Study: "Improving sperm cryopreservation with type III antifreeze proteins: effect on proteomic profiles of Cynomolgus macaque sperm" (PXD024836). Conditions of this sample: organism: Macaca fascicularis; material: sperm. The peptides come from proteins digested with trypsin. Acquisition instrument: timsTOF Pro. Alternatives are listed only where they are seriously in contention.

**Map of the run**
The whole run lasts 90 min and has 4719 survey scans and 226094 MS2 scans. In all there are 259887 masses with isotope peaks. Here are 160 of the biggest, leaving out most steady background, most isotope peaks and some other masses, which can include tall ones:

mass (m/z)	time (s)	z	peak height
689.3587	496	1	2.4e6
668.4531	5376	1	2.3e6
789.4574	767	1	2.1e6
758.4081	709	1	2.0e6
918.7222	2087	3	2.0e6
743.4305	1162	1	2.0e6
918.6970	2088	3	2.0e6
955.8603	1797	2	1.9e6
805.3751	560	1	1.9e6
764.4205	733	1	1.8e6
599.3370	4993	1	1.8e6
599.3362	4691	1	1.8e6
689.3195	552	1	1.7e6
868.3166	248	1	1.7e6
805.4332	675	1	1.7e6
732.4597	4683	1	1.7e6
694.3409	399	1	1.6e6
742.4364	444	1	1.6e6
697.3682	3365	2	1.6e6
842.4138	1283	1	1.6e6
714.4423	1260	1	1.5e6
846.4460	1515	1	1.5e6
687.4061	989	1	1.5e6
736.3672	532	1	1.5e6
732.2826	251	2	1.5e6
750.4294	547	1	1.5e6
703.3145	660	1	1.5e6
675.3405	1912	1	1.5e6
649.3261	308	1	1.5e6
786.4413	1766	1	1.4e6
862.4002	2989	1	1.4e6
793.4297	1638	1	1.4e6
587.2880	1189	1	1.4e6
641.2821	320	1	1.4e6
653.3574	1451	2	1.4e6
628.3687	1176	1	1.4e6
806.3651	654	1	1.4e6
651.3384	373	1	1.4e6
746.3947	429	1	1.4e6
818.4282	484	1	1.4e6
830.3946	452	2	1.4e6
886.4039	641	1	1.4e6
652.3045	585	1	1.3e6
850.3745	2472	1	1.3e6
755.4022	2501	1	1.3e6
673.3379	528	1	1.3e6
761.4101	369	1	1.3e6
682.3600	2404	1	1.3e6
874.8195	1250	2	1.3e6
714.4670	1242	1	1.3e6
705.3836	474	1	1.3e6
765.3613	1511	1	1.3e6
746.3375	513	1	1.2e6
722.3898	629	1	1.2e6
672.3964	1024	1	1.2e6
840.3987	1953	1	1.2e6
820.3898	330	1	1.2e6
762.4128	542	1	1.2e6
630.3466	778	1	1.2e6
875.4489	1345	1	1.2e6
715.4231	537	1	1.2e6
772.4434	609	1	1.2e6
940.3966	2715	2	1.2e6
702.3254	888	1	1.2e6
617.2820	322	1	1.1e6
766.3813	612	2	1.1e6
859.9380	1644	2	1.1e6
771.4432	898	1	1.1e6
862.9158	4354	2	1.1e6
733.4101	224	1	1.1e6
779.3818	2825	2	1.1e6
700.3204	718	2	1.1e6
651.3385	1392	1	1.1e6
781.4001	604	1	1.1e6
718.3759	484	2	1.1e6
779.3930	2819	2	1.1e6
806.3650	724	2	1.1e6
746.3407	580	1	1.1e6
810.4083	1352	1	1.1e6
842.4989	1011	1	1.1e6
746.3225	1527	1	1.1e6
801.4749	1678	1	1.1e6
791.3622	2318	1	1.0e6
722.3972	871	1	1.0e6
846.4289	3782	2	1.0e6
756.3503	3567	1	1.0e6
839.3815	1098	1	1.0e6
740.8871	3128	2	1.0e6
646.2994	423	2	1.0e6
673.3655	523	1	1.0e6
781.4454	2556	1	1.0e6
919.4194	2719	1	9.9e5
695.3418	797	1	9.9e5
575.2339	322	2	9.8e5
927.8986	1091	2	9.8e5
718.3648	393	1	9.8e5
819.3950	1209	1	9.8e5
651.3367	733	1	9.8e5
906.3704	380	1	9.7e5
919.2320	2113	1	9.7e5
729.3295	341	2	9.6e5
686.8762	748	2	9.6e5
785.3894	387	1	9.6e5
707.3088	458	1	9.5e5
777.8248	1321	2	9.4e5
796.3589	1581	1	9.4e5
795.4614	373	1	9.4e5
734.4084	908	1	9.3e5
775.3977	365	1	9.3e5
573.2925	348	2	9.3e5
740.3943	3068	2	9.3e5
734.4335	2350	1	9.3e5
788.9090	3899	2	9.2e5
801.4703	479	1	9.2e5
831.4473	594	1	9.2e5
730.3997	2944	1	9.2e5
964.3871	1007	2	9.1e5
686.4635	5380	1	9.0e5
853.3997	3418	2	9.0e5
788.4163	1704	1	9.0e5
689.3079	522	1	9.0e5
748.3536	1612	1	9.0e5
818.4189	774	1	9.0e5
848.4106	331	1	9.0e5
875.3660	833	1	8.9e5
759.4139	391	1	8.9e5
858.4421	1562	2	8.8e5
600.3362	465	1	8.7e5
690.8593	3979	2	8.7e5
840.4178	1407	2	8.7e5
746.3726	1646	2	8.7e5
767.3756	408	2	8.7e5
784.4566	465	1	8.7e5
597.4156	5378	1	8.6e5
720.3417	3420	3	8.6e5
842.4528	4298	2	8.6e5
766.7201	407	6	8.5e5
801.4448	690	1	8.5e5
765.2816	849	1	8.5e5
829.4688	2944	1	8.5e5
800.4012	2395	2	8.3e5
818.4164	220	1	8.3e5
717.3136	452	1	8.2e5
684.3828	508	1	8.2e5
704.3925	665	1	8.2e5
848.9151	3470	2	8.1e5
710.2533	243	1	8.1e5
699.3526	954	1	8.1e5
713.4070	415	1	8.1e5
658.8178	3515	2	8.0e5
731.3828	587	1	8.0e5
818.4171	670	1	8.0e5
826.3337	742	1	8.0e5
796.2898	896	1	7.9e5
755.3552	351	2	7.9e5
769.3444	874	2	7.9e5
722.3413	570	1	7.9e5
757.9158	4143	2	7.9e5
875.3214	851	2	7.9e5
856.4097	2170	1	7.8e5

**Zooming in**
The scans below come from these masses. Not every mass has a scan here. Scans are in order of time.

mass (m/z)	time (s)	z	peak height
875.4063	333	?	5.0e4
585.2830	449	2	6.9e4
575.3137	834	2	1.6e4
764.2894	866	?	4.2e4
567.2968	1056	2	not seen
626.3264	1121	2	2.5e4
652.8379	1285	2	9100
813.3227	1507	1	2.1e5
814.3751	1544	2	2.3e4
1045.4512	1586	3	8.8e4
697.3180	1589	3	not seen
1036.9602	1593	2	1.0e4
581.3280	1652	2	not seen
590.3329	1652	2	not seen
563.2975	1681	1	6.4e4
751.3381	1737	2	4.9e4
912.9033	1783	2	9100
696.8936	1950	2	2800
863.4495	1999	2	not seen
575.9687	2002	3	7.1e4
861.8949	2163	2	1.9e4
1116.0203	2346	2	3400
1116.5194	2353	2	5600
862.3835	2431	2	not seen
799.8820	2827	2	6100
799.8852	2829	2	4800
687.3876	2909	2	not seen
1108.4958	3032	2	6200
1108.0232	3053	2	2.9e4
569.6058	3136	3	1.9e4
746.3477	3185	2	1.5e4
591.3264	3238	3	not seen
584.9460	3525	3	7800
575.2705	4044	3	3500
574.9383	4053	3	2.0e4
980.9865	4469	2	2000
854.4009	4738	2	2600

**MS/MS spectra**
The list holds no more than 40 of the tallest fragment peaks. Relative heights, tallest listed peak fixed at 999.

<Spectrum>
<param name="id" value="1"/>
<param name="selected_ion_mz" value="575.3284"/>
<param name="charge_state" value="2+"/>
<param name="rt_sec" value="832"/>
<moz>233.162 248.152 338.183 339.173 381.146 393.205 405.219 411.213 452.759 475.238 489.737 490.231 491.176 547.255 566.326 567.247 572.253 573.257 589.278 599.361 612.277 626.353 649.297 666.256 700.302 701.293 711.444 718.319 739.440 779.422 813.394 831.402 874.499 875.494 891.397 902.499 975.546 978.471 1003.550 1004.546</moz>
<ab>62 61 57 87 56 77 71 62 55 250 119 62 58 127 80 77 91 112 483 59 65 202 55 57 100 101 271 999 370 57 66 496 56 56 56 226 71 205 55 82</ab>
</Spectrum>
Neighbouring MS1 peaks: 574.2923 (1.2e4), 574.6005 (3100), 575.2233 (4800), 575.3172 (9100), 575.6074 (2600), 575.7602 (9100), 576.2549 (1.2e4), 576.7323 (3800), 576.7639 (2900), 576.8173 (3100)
Peak assignments:
y3-H2O	393.205
y3	411.213
prec-H2O^2+	566.326
b6	626.353
a7	711.444
b7	739.440
y7	779.422
a8	874.499
b8	902.499
a9	975.546
b9	1003.550
Putative IDs:
* TIRPASIYTK (high)

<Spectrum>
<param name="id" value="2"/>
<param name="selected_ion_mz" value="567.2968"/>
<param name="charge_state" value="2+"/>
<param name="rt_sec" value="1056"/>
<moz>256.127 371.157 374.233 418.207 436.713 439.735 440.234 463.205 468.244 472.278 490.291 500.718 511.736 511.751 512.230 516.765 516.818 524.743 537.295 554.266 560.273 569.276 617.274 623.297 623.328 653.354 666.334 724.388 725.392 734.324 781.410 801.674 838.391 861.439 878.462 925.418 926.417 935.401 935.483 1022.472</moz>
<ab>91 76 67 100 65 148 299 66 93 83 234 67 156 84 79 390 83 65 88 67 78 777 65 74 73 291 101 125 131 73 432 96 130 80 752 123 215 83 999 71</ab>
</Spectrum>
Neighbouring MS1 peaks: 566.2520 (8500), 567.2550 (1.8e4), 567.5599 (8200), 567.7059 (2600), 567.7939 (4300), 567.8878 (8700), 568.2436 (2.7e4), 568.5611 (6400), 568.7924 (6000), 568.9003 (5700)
Peak assignments:
b3	256.127
y8^2+	439.735
y9^2+	468.244
y4-H2O	472.278
y4	490.291
y10^2+	516.765
y5	653.354
y6	724.388
y7	781.410
y8-NH3	861.439
y8	878.462
y9	935.483
Putative IDs:
* TPGPGAYTTLR (high)

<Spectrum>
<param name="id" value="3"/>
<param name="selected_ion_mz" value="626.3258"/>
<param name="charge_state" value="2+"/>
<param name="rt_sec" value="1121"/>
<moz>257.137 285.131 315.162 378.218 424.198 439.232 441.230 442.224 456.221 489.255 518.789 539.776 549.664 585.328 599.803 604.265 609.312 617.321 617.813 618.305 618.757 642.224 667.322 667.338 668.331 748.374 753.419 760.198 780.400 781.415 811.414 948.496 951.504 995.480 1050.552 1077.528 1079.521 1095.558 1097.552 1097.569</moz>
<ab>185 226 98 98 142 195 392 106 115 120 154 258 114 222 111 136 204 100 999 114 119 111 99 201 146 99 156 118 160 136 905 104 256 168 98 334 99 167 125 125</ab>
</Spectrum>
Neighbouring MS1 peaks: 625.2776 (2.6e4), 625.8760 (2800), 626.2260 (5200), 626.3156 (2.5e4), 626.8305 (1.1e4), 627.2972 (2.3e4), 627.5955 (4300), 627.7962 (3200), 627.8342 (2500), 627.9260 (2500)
Peak assignments:
a2	257.137
b2	285.131
b3-NH3	424.198
b7^2+	439.232
b3	441.230
y5	585.328
prec-H2O^2+	617.321
prec-NH3^2+	617.813
b5	667.322
b6	780.400
y7	811.414
b8	948.496
b9	1077.528
y9-NH3	1097.569
Putative IDs:
* HFRPELPAER (high)

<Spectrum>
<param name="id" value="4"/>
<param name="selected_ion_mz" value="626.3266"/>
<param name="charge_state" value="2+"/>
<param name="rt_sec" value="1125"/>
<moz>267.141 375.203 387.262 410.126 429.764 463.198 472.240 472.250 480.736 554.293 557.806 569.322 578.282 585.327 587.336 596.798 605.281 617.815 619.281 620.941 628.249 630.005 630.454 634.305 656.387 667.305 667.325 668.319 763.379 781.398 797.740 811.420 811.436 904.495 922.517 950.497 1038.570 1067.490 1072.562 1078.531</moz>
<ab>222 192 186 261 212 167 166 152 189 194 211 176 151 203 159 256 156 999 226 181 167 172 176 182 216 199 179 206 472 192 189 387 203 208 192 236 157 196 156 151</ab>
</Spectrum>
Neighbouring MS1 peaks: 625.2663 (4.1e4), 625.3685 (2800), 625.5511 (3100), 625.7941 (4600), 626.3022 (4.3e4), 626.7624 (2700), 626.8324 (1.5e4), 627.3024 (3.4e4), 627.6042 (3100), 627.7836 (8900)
Peak assignments:
y3	375.203
y4	472.250
y9^2+	557.806
y5	585.327
prec-NH3^2+	617.815
b5	667.325
b6-NH3	763.379
y7	811.436
y8-NH3	950.497
Putative IDs:
* HFRPELPAER (high)

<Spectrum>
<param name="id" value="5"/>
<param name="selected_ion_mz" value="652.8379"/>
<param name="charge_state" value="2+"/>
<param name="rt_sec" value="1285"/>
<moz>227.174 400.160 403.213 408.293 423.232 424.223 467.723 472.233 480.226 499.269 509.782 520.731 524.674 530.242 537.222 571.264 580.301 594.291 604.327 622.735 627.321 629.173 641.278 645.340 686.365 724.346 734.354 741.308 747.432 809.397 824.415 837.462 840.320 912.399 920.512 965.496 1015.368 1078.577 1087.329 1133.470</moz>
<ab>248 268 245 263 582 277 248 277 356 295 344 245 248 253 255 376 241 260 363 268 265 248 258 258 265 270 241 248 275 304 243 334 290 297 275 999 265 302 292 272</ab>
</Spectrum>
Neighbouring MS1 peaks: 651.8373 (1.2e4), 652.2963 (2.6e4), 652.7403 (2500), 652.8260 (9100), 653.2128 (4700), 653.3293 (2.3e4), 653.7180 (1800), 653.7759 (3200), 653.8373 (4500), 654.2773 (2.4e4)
Peak assignments: no ion series assigned
Putative IDs: unidentified

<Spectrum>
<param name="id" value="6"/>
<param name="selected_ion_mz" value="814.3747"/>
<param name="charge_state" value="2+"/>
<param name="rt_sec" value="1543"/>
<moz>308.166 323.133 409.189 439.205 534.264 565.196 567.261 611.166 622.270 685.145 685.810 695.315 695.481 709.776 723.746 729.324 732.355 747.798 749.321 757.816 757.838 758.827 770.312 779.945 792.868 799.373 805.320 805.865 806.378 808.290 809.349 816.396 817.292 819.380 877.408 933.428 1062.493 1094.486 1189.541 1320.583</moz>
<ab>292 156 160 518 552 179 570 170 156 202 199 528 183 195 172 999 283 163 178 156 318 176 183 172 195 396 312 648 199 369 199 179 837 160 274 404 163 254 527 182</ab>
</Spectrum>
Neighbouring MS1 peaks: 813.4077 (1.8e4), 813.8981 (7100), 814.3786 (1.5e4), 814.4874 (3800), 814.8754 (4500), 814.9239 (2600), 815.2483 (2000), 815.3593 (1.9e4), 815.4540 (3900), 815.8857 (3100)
Peak assignments:
b3	308.166
b4	439.205
y4	534.264
b5	567.261
b6	695.315
y13^2+	729.324
y6	732.355
y14-NH3^2+	749.321
y14^2+	757.838
prec-NH3^2+	805.865
y7	819.380
y9	933.428
b11	1094.486
y11	1189.541
y12	1320.583
Putative IDs:
* LGHMQQGGSPTPFDR (high)

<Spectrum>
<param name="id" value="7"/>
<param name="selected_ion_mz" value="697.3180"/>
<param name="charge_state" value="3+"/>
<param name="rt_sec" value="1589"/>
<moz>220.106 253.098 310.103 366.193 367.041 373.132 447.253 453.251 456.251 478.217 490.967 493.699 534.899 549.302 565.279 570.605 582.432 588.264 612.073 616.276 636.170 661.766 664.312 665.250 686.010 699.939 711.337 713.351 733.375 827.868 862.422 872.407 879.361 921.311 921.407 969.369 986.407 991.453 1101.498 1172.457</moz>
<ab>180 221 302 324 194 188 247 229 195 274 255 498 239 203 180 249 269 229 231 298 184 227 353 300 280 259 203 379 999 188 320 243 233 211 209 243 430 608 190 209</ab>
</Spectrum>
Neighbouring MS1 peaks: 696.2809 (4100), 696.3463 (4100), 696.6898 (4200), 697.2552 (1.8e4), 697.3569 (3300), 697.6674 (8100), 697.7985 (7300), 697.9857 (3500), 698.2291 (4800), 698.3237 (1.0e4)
Peak assignments:
internal-EEN	373.132
y4	447.253
y7	733.375
y14^2+	827.868
y8	862.422
b8	986.407
y9	991.453
Putative IDs:
* QHVAQFC(+57.02)DIEENATNVSK (fairly high)

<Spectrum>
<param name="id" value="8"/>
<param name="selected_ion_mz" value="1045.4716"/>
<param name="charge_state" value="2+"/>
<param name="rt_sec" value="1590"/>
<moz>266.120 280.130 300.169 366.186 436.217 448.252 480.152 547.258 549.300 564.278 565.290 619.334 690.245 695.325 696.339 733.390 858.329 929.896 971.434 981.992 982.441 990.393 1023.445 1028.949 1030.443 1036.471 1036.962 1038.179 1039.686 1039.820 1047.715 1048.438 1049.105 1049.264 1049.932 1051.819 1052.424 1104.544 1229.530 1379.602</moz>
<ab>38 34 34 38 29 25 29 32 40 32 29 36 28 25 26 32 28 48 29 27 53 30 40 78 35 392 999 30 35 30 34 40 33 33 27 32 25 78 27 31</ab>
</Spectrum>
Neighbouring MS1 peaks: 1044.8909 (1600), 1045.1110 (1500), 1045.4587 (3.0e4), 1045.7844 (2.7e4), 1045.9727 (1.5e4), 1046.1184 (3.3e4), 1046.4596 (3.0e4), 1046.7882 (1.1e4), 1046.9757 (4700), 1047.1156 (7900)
Peak assignments:
b2	266.120
b5-NH3	547.258
b5	564.278
y6	619.334
y7	733.390
prec-H2O^2+	1036.471
prec-NH3^2+	1036.962
y10	1104.544
y12	1379.602
Putative IDs:
* QHVAQFC(+57.02)DIEENATNVSK (fairly high)

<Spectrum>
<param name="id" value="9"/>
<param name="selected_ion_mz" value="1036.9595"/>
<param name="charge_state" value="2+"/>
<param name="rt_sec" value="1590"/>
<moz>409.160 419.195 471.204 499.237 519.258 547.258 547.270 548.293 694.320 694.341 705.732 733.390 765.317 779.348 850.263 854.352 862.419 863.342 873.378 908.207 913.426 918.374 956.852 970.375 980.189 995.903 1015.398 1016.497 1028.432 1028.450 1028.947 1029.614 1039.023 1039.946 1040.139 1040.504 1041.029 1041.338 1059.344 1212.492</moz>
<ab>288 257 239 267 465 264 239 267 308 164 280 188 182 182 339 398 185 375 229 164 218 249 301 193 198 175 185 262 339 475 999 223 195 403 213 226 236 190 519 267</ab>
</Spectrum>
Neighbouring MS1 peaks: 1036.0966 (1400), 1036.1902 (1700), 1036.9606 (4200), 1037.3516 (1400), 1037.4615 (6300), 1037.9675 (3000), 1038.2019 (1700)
Peak assignments:
b4	419.195
b5	547.258
y5	548.293
b6	694.341
y7	733.390
b7	854.352
y8	862.419
prec-NH3^2+	1028.450
prec-NH3^2+ 13C	1028.947
Putative IDs:
* (-17.03)-QHVAQFC(+57.02)DIEENATNVSK (fairly high)

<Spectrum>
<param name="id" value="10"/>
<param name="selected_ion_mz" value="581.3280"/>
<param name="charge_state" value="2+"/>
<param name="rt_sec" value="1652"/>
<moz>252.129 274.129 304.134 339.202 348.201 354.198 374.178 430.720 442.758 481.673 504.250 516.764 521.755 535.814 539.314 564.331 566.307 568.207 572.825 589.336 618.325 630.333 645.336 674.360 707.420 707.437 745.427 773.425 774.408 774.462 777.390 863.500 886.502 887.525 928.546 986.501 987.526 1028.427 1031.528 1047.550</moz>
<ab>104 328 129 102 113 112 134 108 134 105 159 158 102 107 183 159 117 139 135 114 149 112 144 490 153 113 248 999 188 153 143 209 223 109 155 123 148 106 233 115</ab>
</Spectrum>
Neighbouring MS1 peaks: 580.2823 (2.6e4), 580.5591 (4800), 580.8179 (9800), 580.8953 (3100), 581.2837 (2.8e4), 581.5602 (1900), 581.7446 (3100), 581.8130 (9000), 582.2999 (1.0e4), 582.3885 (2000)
Peak assignments: no ion series assigned
Putative IDs: no reliable match

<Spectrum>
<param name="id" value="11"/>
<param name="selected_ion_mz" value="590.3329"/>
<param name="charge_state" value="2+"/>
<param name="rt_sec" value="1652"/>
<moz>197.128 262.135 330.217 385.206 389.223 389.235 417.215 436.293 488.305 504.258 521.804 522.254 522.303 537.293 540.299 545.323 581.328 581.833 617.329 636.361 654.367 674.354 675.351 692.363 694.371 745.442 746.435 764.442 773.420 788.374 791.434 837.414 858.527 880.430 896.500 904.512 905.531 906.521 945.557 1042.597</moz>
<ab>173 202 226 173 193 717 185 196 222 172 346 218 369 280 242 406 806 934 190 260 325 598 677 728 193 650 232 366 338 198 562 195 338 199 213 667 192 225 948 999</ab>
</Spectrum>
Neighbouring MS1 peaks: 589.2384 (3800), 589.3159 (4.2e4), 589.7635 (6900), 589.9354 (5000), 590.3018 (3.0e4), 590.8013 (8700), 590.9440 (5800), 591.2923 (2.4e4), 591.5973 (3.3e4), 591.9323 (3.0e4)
Peak assignments:
internal-PSLS	385.206
y3	389.235
b4-H2O	417.215
y4	488.305
b5-H2O	504.258
y10^2+	521.804
b5	522.254
y10^2+ 13C	522.303
y5	545.323
prec-H2O^2+	581.328
prec-NH3^2+	581.833
b6-H2O	617.329
b7-H2O	674.354
b7	692.363
y7	745.442
b8-H2O	773.420
b8	791.434
y8	858.527
b9	904.512
y9	945.557
y10	1042.597
Putative IDs:
* HPSLSIGVLEK (high)

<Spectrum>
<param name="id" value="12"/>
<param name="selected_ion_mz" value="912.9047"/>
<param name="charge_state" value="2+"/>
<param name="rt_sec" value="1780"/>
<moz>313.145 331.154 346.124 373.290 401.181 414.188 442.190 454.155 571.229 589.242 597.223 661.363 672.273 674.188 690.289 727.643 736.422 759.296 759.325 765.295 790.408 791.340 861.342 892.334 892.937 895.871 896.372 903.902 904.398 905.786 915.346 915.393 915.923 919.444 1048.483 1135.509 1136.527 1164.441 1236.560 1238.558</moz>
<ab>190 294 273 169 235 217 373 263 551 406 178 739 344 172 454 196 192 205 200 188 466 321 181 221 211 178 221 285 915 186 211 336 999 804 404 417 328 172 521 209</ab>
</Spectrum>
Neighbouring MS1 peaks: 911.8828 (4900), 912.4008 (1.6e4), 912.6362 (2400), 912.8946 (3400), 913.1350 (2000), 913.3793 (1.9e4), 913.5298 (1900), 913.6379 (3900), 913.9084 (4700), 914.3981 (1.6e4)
Peak assignments:
b4-H2O	313.145
b4	331.154
b5-H2O	442.190
b6-H2O	571.229
b6	589.242
y5	661.363
b7-H2O	672.273
b7	690.289
b8-H2O	759.296
y6	790.408
y13^2+	791.340
prec-H2O^2+	903.902
prec-NH3^2+	904.398
y7	919.444
y8	1048.483
y9	1135.509
b11	1164.441
y10	1236.560
Putative IDs:
* GSVSEETSEEEC(+57.02)QLLK (fairly high)

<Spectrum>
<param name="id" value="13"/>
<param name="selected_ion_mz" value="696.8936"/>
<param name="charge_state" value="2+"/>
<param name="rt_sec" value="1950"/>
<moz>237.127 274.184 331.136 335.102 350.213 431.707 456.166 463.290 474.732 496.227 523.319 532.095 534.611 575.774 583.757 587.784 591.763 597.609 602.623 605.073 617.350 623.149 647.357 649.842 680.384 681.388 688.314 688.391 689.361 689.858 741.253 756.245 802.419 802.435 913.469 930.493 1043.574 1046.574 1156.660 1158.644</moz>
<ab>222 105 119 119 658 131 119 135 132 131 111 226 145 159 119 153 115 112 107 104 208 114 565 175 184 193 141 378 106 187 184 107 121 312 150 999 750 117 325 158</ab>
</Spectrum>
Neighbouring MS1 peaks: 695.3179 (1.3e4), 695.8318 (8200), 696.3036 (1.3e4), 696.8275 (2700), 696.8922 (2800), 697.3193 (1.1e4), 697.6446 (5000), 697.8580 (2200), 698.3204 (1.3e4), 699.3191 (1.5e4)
Peak assignments:
b3	350.213
b4	463.290
y5	617.350
y11^2+	647.357
y6	688.391
y7	802.435
y8-NH3	913.469
y8	930.493
y9	1043.574
y10	1156.660
Putative IDs:
* VHLIQNAIIESR (high)

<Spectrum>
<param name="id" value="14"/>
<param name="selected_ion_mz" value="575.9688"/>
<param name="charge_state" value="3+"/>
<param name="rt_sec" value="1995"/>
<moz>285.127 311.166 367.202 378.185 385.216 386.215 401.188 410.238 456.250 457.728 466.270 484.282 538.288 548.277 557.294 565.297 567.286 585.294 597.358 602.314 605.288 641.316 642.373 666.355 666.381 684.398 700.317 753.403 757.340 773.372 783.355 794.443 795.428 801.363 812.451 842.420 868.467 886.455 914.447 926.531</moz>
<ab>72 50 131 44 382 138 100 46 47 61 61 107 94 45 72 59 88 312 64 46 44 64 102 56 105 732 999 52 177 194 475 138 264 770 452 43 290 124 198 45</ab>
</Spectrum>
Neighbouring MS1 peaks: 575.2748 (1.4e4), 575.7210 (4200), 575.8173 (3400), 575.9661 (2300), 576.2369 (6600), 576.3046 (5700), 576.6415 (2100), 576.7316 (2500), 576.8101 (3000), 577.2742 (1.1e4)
Peak assignments:
b3-H2O	367.202
b3	385.216
b7^2+	401.188
b4	456.250
b8^2+	457.728
y4-H2O	466.270
y4	484.282
a5	557.294
b5-H2O	567.286
b5	585.294
y5	597.358
y6-H2O	666.381
y6	684.398
b6	700.317
a7	773.372
b7-H2O	783.355
y7-H2O	794.443
y7-NH3	795.428
b7	801.363
y7	812.451
a8	886.455
b8	914.447
Putative IDs:
* LRDAEDTLQSLVHTK (high)

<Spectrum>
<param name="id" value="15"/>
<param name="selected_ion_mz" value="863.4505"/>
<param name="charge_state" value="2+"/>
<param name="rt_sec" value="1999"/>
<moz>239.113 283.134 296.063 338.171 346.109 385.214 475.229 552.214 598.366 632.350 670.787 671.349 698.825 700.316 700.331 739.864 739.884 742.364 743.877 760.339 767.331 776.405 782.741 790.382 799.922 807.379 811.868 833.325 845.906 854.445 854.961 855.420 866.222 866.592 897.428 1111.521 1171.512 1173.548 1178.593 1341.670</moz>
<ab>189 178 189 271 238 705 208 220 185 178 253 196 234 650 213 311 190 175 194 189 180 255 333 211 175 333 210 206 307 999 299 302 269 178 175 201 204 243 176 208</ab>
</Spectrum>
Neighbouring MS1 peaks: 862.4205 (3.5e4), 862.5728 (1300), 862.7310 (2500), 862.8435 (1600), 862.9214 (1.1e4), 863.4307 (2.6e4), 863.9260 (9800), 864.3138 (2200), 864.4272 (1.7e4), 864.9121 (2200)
Peak assignments:
b3	385.214
b12^2+	671.349
b6	700.331
b13^2+	739.884
prec-H2O^2+	854.445
prec-NH3^2+	854.961
b8-NH3	897.428
b10-H2O	1111.521
Putative IDs:
* LRDAEDTLQSLVHTK (fairly high)

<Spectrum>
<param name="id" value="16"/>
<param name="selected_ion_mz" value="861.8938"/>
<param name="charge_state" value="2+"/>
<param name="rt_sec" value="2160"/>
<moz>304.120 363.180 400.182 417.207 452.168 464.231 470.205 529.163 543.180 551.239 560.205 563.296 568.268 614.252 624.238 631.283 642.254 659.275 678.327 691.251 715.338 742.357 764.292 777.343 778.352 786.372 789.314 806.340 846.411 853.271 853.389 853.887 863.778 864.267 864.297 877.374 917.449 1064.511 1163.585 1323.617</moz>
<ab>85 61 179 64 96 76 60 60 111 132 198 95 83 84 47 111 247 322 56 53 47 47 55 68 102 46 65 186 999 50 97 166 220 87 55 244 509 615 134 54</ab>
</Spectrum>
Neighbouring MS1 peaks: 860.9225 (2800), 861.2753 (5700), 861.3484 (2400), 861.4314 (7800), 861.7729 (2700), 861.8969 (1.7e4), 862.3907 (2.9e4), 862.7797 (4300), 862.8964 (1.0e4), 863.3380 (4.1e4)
Peak assignments:
y3	363.180
b4	400.182
y4	464.231
b5-NH3	543.180
b5	560.205
y5	563.296
a6	631.283
b6-NH3	642.254
b6	659.275
y6	678.327
a7	778.352
b7-NH3	789.314
b7	806.340
y8	846.411
prec-NH3^2+	853.389
prec-NH3^2+ 13C	853.887
b8	877.374
y9	917.449
y10	1064.511
y11	1163.585
y12	1323.617
Putative IDs:
* LGDNC(+57.02)VFAPADVTSEK (high)

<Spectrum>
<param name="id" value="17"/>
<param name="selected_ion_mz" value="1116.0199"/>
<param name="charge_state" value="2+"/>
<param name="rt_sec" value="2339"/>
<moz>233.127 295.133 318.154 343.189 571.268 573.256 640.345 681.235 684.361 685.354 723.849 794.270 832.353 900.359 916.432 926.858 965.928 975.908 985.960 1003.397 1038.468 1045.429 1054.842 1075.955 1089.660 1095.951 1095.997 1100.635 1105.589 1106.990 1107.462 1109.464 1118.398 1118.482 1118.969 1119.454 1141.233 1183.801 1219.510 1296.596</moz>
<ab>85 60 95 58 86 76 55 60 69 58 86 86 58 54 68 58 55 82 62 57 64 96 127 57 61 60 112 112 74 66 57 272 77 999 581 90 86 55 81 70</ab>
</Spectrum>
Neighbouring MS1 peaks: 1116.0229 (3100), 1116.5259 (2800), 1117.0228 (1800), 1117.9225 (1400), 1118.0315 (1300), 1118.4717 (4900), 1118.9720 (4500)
Peak assignments:
a2	233.127
b6	573.256
y19^2+	985.960
Putative IDs:
* YPPGGTPVEVSKDDPGEVM(+15.99)QL (low)

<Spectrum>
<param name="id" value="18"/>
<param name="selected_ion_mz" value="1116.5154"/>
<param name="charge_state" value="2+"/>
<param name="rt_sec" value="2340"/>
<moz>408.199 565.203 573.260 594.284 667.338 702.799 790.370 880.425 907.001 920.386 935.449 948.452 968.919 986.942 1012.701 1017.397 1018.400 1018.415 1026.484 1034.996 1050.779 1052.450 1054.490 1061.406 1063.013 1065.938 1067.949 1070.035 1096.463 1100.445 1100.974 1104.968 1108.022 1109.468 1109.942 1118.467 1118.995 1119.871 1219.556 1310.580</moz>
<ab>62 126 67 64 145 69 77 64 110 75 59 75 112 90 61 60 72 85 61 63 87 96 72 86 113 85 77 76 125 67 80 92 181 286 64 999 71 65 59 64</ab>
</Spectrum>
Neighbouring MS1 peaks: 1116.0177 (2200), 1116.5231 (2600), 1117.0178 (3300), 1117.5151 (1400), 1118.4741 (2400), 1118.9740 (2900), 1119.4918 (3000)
Peak assignments:
b6	573.260
y7	790.370
b9-H2O	880.425
y20-NH3^2+	1026.484
y20^2+	1034.996
prec-NH3^2+	1108.022
Putative IDs:
* YPPGGTPVEVSKDDPGEVM(+15.99)Q(+0.98)L (low)
* YPPGGTPVEVSKDDPGEVM(+15.99)QL picked at isotope +1 (very low)
A deamidated peptide is hard to tell from a heavier isotope of the unmodified one.

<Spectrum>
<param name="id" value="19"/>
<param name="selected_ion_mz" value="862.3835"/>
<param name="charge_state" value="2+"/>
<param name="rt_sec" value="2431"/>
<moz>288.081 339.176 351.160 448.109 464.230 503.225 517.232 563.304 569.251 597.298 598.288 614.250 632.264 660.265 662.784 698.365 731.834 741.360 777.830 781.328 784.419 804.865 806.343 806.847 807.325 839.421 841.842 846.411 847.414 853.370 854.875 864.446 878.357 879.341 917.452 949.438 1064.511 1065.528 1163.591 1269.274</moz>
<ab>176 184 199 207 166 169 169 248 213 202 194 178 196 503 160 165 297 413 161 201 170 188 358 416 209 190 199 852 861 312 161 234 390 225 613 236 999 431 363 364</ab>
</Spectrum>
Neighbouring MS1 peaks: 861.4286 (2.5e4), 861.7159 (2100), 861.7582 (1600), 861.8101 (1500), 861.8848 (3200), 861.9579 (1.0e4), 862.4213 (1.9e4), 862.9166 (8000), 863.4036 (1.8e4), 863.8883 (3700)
Relative to scan 16, this peptide measures about 0.98 Da heavier. The peaks in common include that scan's y4, y5, y8, y9, y10 and y11. Moved by the same mass: scan 16's b6 to 660.265, b7 to 807.325, b8 to 878.357.
Peak assignments:
internal-GDN(+0.98)	288.081
internal-GDN(+0.98)C(+57.02)	448.109
y4	464.230
y5	563.304
a6	632.264
b6	660.265
b7	807.325
y8	846.411
y8 13C	847.414
prec-H2O^2+	853.370
b8	878.357
y9	917.452
y10	1064.511
y11	1163.591
Putative IDs:
* LGDN(+0.98)C(+57.02)VFAPADVTSEK (fairly high)

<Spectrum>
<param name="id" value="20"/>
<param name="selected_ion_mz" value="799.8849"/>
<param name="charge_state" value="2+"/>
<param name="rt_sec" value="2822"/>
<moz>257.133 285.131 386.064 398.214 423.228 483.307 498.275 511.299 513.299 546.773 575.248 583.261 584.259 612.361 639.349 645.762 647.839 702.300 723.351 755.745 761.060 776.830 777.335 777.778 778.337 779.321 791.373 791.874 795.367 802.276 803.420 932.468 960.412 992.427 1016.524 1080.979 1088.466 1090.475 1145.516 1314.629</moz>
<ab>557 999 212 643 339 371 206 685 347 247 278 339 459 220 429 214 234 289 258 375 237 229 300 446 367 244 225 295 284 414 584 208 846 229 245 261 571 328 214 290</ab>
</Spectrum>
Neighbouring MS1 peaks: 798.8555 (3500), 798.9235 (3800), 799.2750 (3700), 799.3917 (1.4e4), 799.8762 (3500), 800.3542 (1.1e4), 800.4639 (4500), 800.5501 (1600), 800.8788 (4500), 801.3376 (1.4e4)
Peak assignments:
a2	257.133
b2	285.131
b3	398.214
b4	511.299
y4	583.261
b5	639.349
prec-NH3^2+	791.373
prec-NH3^2+ 13C	791.874
y7	960.412
b8	1016.524
y8	1088.466
y10	1314.629
Putative IDs:
* HFIIQYVDNMYR (fairly high)

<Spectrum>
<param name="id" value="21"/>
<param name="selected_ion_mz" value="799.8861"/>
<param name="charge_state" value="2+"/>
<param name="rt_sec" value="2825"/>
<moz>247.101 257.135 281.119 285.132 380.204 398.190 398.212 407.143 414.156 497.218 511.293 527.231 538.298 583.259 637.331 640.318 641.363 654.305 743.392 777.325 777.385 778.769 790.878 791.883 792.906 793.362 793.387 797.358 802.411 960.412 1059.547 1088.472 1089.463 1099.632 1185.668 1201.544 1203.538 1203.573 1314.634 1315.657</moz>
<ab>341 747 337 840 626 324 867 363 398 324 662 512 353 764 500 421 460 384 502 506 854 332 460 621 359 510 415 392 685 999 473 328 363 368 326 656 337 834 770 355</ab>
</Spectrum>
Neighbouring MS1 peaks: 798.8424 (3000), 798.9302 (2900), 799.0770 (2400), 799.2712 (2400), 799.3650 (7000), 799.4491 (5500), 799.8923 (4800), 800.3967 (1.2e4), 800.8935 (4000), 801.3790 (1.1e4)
Same precursor as scan 20 and at about the same time. Recurring here: that scan's b2, b3, b4, y4, y7, y8 and y10.
Peak assignments:
a2	257.135
b2	285.132
b3-H2O	380.204
b3	398.212
b4	511.293
y4	583.259
prec-H2O^2+	790.878
y6	797.358
b6	802.411
y7	960.412
y8	1088.472
y9	1201.544
y10	1314.634
Putative IDs:
* HFIIQYVDNMYR (high)

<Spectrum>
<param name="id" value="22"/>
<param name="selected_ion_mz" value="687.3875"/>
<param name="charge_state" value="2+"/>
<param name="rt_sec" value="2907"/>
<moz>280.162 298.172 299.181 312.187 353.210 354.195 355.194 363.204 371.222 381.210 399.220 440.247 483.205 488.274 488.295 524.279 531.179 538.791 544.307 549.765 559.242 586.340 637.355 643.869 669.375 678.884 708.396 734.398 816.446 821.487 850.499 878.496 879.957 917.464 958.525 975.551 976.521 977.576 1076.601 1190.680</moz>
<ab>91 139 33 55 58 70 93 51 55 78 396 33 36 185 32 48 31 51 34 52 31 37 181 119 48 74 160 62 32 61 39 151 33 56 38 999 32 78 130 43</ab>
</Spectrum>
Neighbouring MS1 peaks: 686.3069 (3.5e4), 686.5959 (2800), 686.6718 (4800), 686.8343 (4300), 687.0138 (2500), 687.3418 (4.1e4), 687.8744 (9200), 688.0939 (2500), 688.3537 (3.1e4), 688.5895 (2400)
Peak assignments:
b3-H2O	280.162
b3	298.172
internal-PLT	312.187
a4	371.222
b4-H2O	381.210
b4	399.220
y9^2+	488.274
y4	524.279
y11-H2O^2+	586.340
y5	637.355
y12^2+	643.869
prec-NH3^2+	678.884
y6	708.396
y7	821.487
b9	850.499
y8	878.496
y9-NH3	958.525
y9	975.551
y10	1076.601
Putative IDs:
* SPLTPGLAIYSVR (high)

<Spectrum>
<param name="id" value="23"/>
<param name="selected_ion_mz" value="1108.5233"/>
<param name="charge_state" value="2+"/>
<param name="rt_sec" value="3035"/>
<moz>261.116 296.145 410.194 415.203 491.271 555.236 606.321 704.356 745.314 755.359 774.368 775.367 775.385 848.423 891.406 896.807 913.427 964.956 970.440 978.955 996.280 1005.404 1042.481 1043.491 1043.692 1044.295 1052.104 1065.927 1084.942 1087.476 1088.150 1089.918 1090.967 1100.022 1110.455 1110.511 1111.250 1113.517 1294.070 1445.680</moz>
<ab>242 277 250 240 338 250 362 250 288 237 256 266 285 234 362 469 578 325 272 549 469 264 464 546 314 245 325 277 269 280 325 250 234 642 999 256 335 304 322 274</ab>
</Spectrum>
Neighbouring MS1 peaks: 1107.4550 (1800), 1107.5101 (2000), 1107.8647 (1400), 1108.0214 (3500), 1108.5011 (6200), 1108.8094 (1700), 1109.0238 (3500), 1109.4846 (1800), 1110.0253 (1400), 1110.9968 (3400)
Peak assignments:
b4	415.203
b20^2+	1042.481
y10-H2O	1113.517
Putative IDs:
* YPPGGTPVEVSKDDPGEVMQL picked at isotope +1 (low)

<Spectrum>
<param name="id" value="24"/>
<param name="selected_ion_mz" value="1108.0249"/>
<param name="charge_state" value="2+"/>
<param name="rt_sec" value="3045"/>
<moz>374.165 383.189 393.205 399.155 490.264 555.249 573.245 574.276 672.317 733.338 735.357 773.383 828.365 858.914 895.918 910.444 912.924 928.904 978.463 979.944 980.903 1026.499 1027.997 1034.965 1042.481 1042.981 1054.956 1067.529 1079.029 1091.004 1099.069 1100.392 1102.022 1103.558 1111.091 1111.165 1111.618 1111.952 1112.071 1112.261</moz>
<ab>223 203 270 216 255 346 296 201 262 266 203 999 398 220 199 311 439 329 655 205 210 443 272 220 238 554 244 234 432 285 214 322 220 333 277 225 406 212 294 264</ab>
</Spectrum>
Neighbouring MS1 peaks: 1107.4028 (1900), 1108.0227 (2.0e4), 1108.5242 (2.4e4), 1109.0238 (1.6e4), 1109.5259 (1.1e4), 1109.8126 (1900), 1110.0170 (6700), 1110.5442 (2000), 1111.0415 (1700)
Peak assignments:
internal-PGEV	383.189
y4	490.264
b6-H2O	555.249
y7	773.383
b18^2+	912.924
b19^2+	978.463
y20^2+	1026.499
b20^2+	1042.481
b20^2+ 13C	1042.981
Putative IDs:
* YPPGGTPVEVSKDDPGEVMQL (fairly high)

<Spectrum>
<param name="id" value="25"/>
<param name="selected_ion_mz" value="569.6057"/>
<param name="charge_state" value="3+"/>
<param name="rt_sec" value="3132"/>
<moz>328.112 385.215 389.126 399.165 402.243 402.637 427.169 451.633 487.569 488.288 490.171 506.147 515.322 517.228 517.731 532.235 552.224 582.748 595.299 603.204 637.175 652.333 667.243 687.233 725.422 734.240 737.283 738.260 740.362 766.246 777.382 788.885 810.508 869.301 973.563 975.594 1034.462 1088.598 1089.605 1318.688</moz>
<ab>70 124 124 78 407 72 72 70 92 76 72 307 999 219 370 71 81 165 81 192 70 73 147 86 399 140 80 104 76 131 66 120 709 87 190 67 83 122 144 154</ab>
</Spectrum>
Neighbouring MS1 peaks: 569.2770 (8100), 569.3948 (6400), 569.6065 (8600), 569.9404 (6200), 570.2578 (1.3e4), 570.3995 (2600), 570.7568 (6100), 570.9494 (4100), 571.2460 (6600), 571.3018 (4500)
Peak assignments:
y3-NH3	385.215
b3	389.126
y3	402.243
b4	490.171
internal-C(+57.02)TED	506.147
y4	515.322
internal-PC(+57.02)TED	603.204
b6	734.240
y7	810.508
y8	973.563
y9	1088.598
y9 13C	1089.605
y11	1318.688
Putative IDs:
* MPC(+57.02)TEDYLS(-18.01)LILNR (fairly high)

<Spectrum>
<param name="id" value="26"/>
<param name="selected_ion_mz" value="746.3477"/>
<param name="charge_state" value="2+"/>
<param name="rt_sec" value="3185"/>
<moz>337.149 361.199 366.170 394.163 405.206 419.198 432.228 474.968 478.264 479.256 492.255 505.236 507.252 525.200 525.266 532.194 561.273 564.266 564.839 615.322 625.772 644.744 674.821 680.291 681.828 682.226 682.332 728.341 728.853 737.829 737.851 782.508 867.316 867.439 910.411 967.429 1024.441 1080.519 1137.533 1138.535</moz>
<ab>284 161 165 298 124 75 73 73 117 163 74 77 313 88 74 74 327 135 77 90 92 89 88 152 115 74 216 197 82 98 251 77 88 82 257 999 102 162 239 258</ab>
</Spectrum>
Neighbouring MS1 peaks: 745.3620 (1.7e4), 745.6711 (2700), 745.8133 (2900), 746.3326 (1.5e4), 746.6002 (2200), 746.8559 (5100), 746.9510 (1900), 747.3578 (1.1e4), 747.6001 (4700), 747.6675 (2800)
Peak assignments:
b3-H2O	337.149
y2	361.199
b4-H2O	394.163
y3	432.228
b5-H2O	507.252
b5	525.266
y4	561.273
b6-H2O	564.266
y11^2+	681.828
prec-NH3^2+	737.851
y6	910.411
y7	967.429
y8	1080.519
y9	1137.533
y9 13C	1138.535
Putative IDs:
* EPQGLGYWEAWR (high)

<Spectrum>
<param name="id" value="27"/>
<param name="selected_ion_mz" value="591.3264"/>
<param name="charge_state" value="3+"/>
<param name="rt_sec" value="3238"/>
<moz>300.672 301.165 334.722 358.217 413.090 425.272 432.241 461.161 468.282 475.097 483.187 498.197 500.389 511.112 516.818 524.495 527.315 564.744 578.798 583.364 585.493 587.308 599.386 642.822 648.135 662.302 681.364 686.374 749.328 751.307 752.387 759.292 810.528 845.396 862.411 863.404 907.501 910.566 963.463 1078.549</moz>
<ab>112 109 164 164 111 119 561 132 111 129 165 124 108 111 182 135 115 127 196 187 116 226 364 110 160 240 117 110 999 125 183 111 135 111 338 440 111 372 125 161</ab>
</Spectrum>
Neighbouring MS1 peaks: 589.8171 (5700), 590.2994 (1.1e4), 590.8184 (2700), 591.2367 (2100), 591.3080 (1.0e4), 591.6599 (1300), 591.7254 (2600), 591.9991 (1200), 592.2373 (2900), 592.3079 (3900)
Peak assignments:
internal-PLTL	425.272
y4	432.241
y11-NH3^2+	578.798
y11^2+	587.308
b5	599.386
y6	662.302
y7	749.328
y8-NH3	845.396
y8	862.411
b8	910.566
y9	963.463
Putative IDs:
* LKPIFPLTLSDDPTSK (fairly high)

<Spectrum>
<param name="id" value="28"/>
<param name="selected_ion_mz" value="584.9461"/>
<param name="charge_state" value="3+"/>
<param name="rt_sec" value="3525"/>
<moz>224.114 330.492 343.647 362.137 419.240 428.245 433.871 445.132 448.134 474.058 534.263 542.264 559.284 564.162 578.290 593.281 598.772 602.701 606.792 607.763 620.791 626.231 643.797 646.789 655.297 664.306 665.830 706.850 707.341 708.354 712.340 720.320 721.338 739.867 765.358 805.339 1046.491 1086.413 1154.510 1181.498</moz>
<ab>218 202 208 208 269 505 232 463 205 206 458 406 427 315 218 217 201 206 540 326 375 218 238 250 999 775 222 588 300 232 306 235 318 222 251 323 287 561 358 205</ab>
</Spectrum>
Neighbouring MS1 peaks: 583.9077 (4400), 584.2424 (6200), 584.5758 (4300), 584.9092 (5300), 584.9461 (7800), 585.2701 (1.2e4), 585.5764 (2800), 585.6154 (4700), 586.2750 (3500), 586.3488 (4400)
Peak assignments:
b4	428.245
b5-NH3	542.264
b5	559.284
b11^2+	620.791
b12-H2O^2+	655.297
b12^2+	664.306
y6	707.341
b13-NH3^2+	712.340
b7	805.339
b9	1046.491
Putative IDs:
* LKGEMMDLQHGSLFF (fairly high)

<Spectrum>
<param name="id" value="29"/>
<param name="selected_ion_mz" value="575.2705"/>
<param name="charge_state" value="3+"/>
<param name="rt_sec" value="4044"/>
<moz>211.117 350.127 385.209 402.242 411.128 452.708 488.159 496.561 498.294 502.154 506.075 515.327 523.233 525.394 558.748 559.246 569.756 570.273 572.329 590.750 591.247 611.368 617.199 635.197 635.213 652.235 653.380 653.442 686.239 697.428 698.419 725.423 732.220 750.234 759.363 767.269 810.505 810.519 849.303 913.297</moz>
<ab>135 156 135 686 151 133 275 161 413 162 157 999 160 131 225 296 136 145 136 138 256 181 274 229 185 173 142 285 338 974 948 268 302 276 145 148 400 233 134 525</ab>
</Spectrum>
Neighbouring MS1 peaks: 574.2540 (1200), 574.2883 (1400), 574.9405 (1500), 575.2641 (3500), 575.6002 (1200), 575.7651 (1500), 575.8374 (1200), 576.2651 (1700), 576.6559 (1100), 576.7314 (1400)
Peak assignments: no ion series assigned
Putative IDs: unassigned

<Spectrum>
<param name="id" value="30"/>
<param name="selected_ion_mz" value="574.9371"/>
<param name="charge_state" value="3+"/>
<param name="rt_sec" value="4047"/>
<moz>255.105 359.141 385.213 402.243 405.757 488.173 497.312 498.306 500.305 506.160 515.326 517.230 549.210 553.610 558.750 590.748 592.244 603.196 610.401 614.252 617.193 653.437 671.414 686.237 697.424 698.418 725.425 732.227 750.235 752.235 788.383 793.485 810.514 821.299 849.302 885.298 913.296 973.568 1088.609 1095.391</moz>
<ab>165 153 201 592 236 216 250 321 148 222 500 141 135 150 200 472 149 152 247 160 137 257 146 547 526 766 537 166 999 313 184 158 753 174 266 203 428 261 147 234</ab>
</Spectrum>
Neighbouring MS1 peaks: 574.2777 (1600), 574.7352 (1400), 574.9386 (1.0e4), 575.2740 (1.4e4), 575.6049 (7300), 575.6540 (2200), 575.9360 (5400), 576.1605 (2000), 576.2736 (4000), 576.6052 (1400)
Compared with scan 25, this peptide measures about 15.99 Da heavier. Recurring here: that scan's y3, y4, y7, y8 and y9. Moved by the same mass: scan 25's b4 to 506.160, b6 to 750.235.
Peak assignments:
y3-NH3	385.213
y3	402.243
y7^2+	405.757
internal-PC(+57.02)TE	488.173
y4-H2O	497.312
y4-NH3	498.306
b4	506.160
y4	515.326
b5-H2O	617.193
b6-CH4SO	686.237
y6	697.424
b6-H2O	732.227
b6	750.235
y13^2+	788.383
y7-NH3	793.485
y7	810.514
b7-CH4SO	849.302
a7	885.298
b7	913.296
y8	973.568
y9	1088.609
b9	1095.391
Putative IDs:
* M(+15.99)PC(+57.02)TEDYLS(-18.01)LILNR (medium)

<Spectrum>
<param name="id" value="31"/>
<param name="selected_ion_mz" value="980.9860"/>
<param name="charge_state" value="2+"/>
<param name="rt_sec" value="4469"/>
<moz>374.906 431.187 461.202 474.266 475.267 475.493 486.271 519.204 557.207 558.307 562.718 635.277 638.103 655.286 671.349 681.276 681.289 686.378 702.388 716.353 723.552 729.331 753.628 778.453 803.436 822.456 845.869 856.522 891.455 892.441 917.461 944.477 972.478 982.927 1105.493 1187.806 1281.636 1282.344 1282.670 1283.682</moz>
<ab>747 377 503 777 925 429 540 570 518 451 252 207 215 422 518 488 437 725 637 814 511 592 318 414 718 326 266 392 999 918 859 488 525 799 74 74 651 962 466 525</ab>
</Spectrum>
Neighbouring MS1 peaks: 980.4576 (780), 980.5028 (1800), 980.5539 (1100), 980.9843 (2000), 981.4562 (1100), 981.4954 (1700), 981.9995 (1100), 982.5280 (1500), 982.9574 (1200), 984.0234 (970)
Peak assignments:
y4	474.266
b4	486.271
b6	671.349
y6	702.388
y7	803.436
b8	972.478
Putative IDs:
* LMQLANWDVSTLDPMVK (fairly high)

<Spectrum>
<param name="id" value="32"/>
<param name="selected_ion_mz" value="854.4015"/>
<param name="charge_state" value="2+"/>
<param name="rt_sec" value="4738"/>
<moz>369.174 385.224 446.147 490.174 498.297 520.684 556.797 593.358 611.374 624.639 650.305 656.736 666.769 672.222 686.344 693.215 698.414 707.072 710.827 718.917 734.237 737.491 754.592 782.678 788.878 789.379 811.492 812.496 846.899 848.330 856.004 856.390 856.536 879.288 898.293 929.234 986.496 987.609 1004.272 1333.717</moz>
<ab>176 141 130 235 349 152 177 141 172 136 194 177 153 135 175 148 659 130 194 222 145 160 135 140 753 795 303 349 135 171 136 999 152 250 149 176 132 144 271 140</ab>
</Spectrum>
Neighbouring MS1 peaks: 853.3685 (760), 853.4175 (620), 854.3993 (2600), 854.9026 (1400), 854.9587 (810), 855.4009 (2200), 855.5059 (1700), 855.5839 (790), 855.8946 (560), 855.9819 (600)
Compared with scan 25, this peptide measures about 0.99 Da heavier. The peaks in common include that scan's b4 and b6. Moved by the same mass: that scan's y7 to 811.492.
Peak assignments:
b4	490.174
y4	498.297
y5	611.374
y6	698.414
b6	734.237
y13^2+	788.878
y13^2+ 13C	789.379
y7	811.492
b7-H2O	879.288
Putative IDs:
* MPC(+57.02)TEDYLSLILN(-17.03)R (medium)

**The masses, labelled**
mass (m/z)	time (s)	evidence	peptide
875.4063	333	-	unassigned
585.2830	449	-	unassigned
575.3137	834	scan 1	TIRPASIYTK
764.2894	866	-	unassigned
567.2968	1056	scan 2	TPGPGAYTTLR
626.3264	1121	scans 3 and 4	HFRPELPAER
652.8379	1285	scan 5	unassigned
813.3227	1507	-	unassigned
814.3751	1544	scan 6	LGHMQQGGSPTPFDR
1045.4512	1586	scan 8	QHVAQFC(+57.02)DIEENATNVSK
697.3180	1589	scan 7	QHVAQFC(+57.02)DIEENATNVSK
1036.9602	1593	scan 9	(-17.03)-QHVAQFC(+57.02)DIEENATNVSK
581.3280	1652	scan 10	unassigned
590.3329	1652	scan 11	HPSLSIGVLEK
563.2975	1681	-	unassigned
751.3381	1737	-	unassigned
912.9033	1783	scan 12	GSVSEETSEEEC(+57.02)QLLK
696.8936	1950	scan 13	VHLIQNAIIESR
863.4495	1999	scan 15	LRDAEDTLQSLVHTK
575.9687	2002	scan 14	LRDAEDTLQSLVHTK
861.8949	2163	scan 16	LGDNC(+57.02)VFAPADVTSEK
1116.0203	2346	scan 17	YPPGGTPVEVSKDDPGEVM(+15.99)QL (uncertain)
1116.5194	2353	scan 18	YPPGGTPVEVSKDDPGEVM(+15.99)Q(+0.98)L (only a guess)
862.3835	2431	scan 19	LGDN(+0.98)C(+57.02)VFAPADVTSEK
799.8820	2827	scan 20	HFIIQYVDNMYR
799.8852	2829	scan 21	HFIIQYVDNMYR
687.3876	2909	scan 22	SPLTPGLAIYSVR
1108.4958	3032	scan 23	YPPGGTPVEVSKDDPGEVMQL picked at isotope +1 (only a guess)
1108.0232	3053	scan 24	YPPGGTPVEVSKDDPGEVMQL
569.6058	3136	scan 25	MPC(+57.02)TEDYLS(-18.01)LILNR
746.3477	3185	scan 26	EPQGLGYWEAWR
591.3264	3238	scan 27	LKPIFPLTLSDDPTSK
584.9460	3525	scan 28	LKGEMMDLQHGSLFF
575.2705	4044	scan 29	unassigned
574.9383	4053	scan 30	M(+15.99)PC(+57.02)TEDYLS(-18.01)LILNR (uncertain)
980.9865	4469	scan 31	LMQLANWDVSTLDPMVK
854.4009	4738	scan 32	MPC(+57.02)TEDYLSLILN(-17.03)R (uncertain)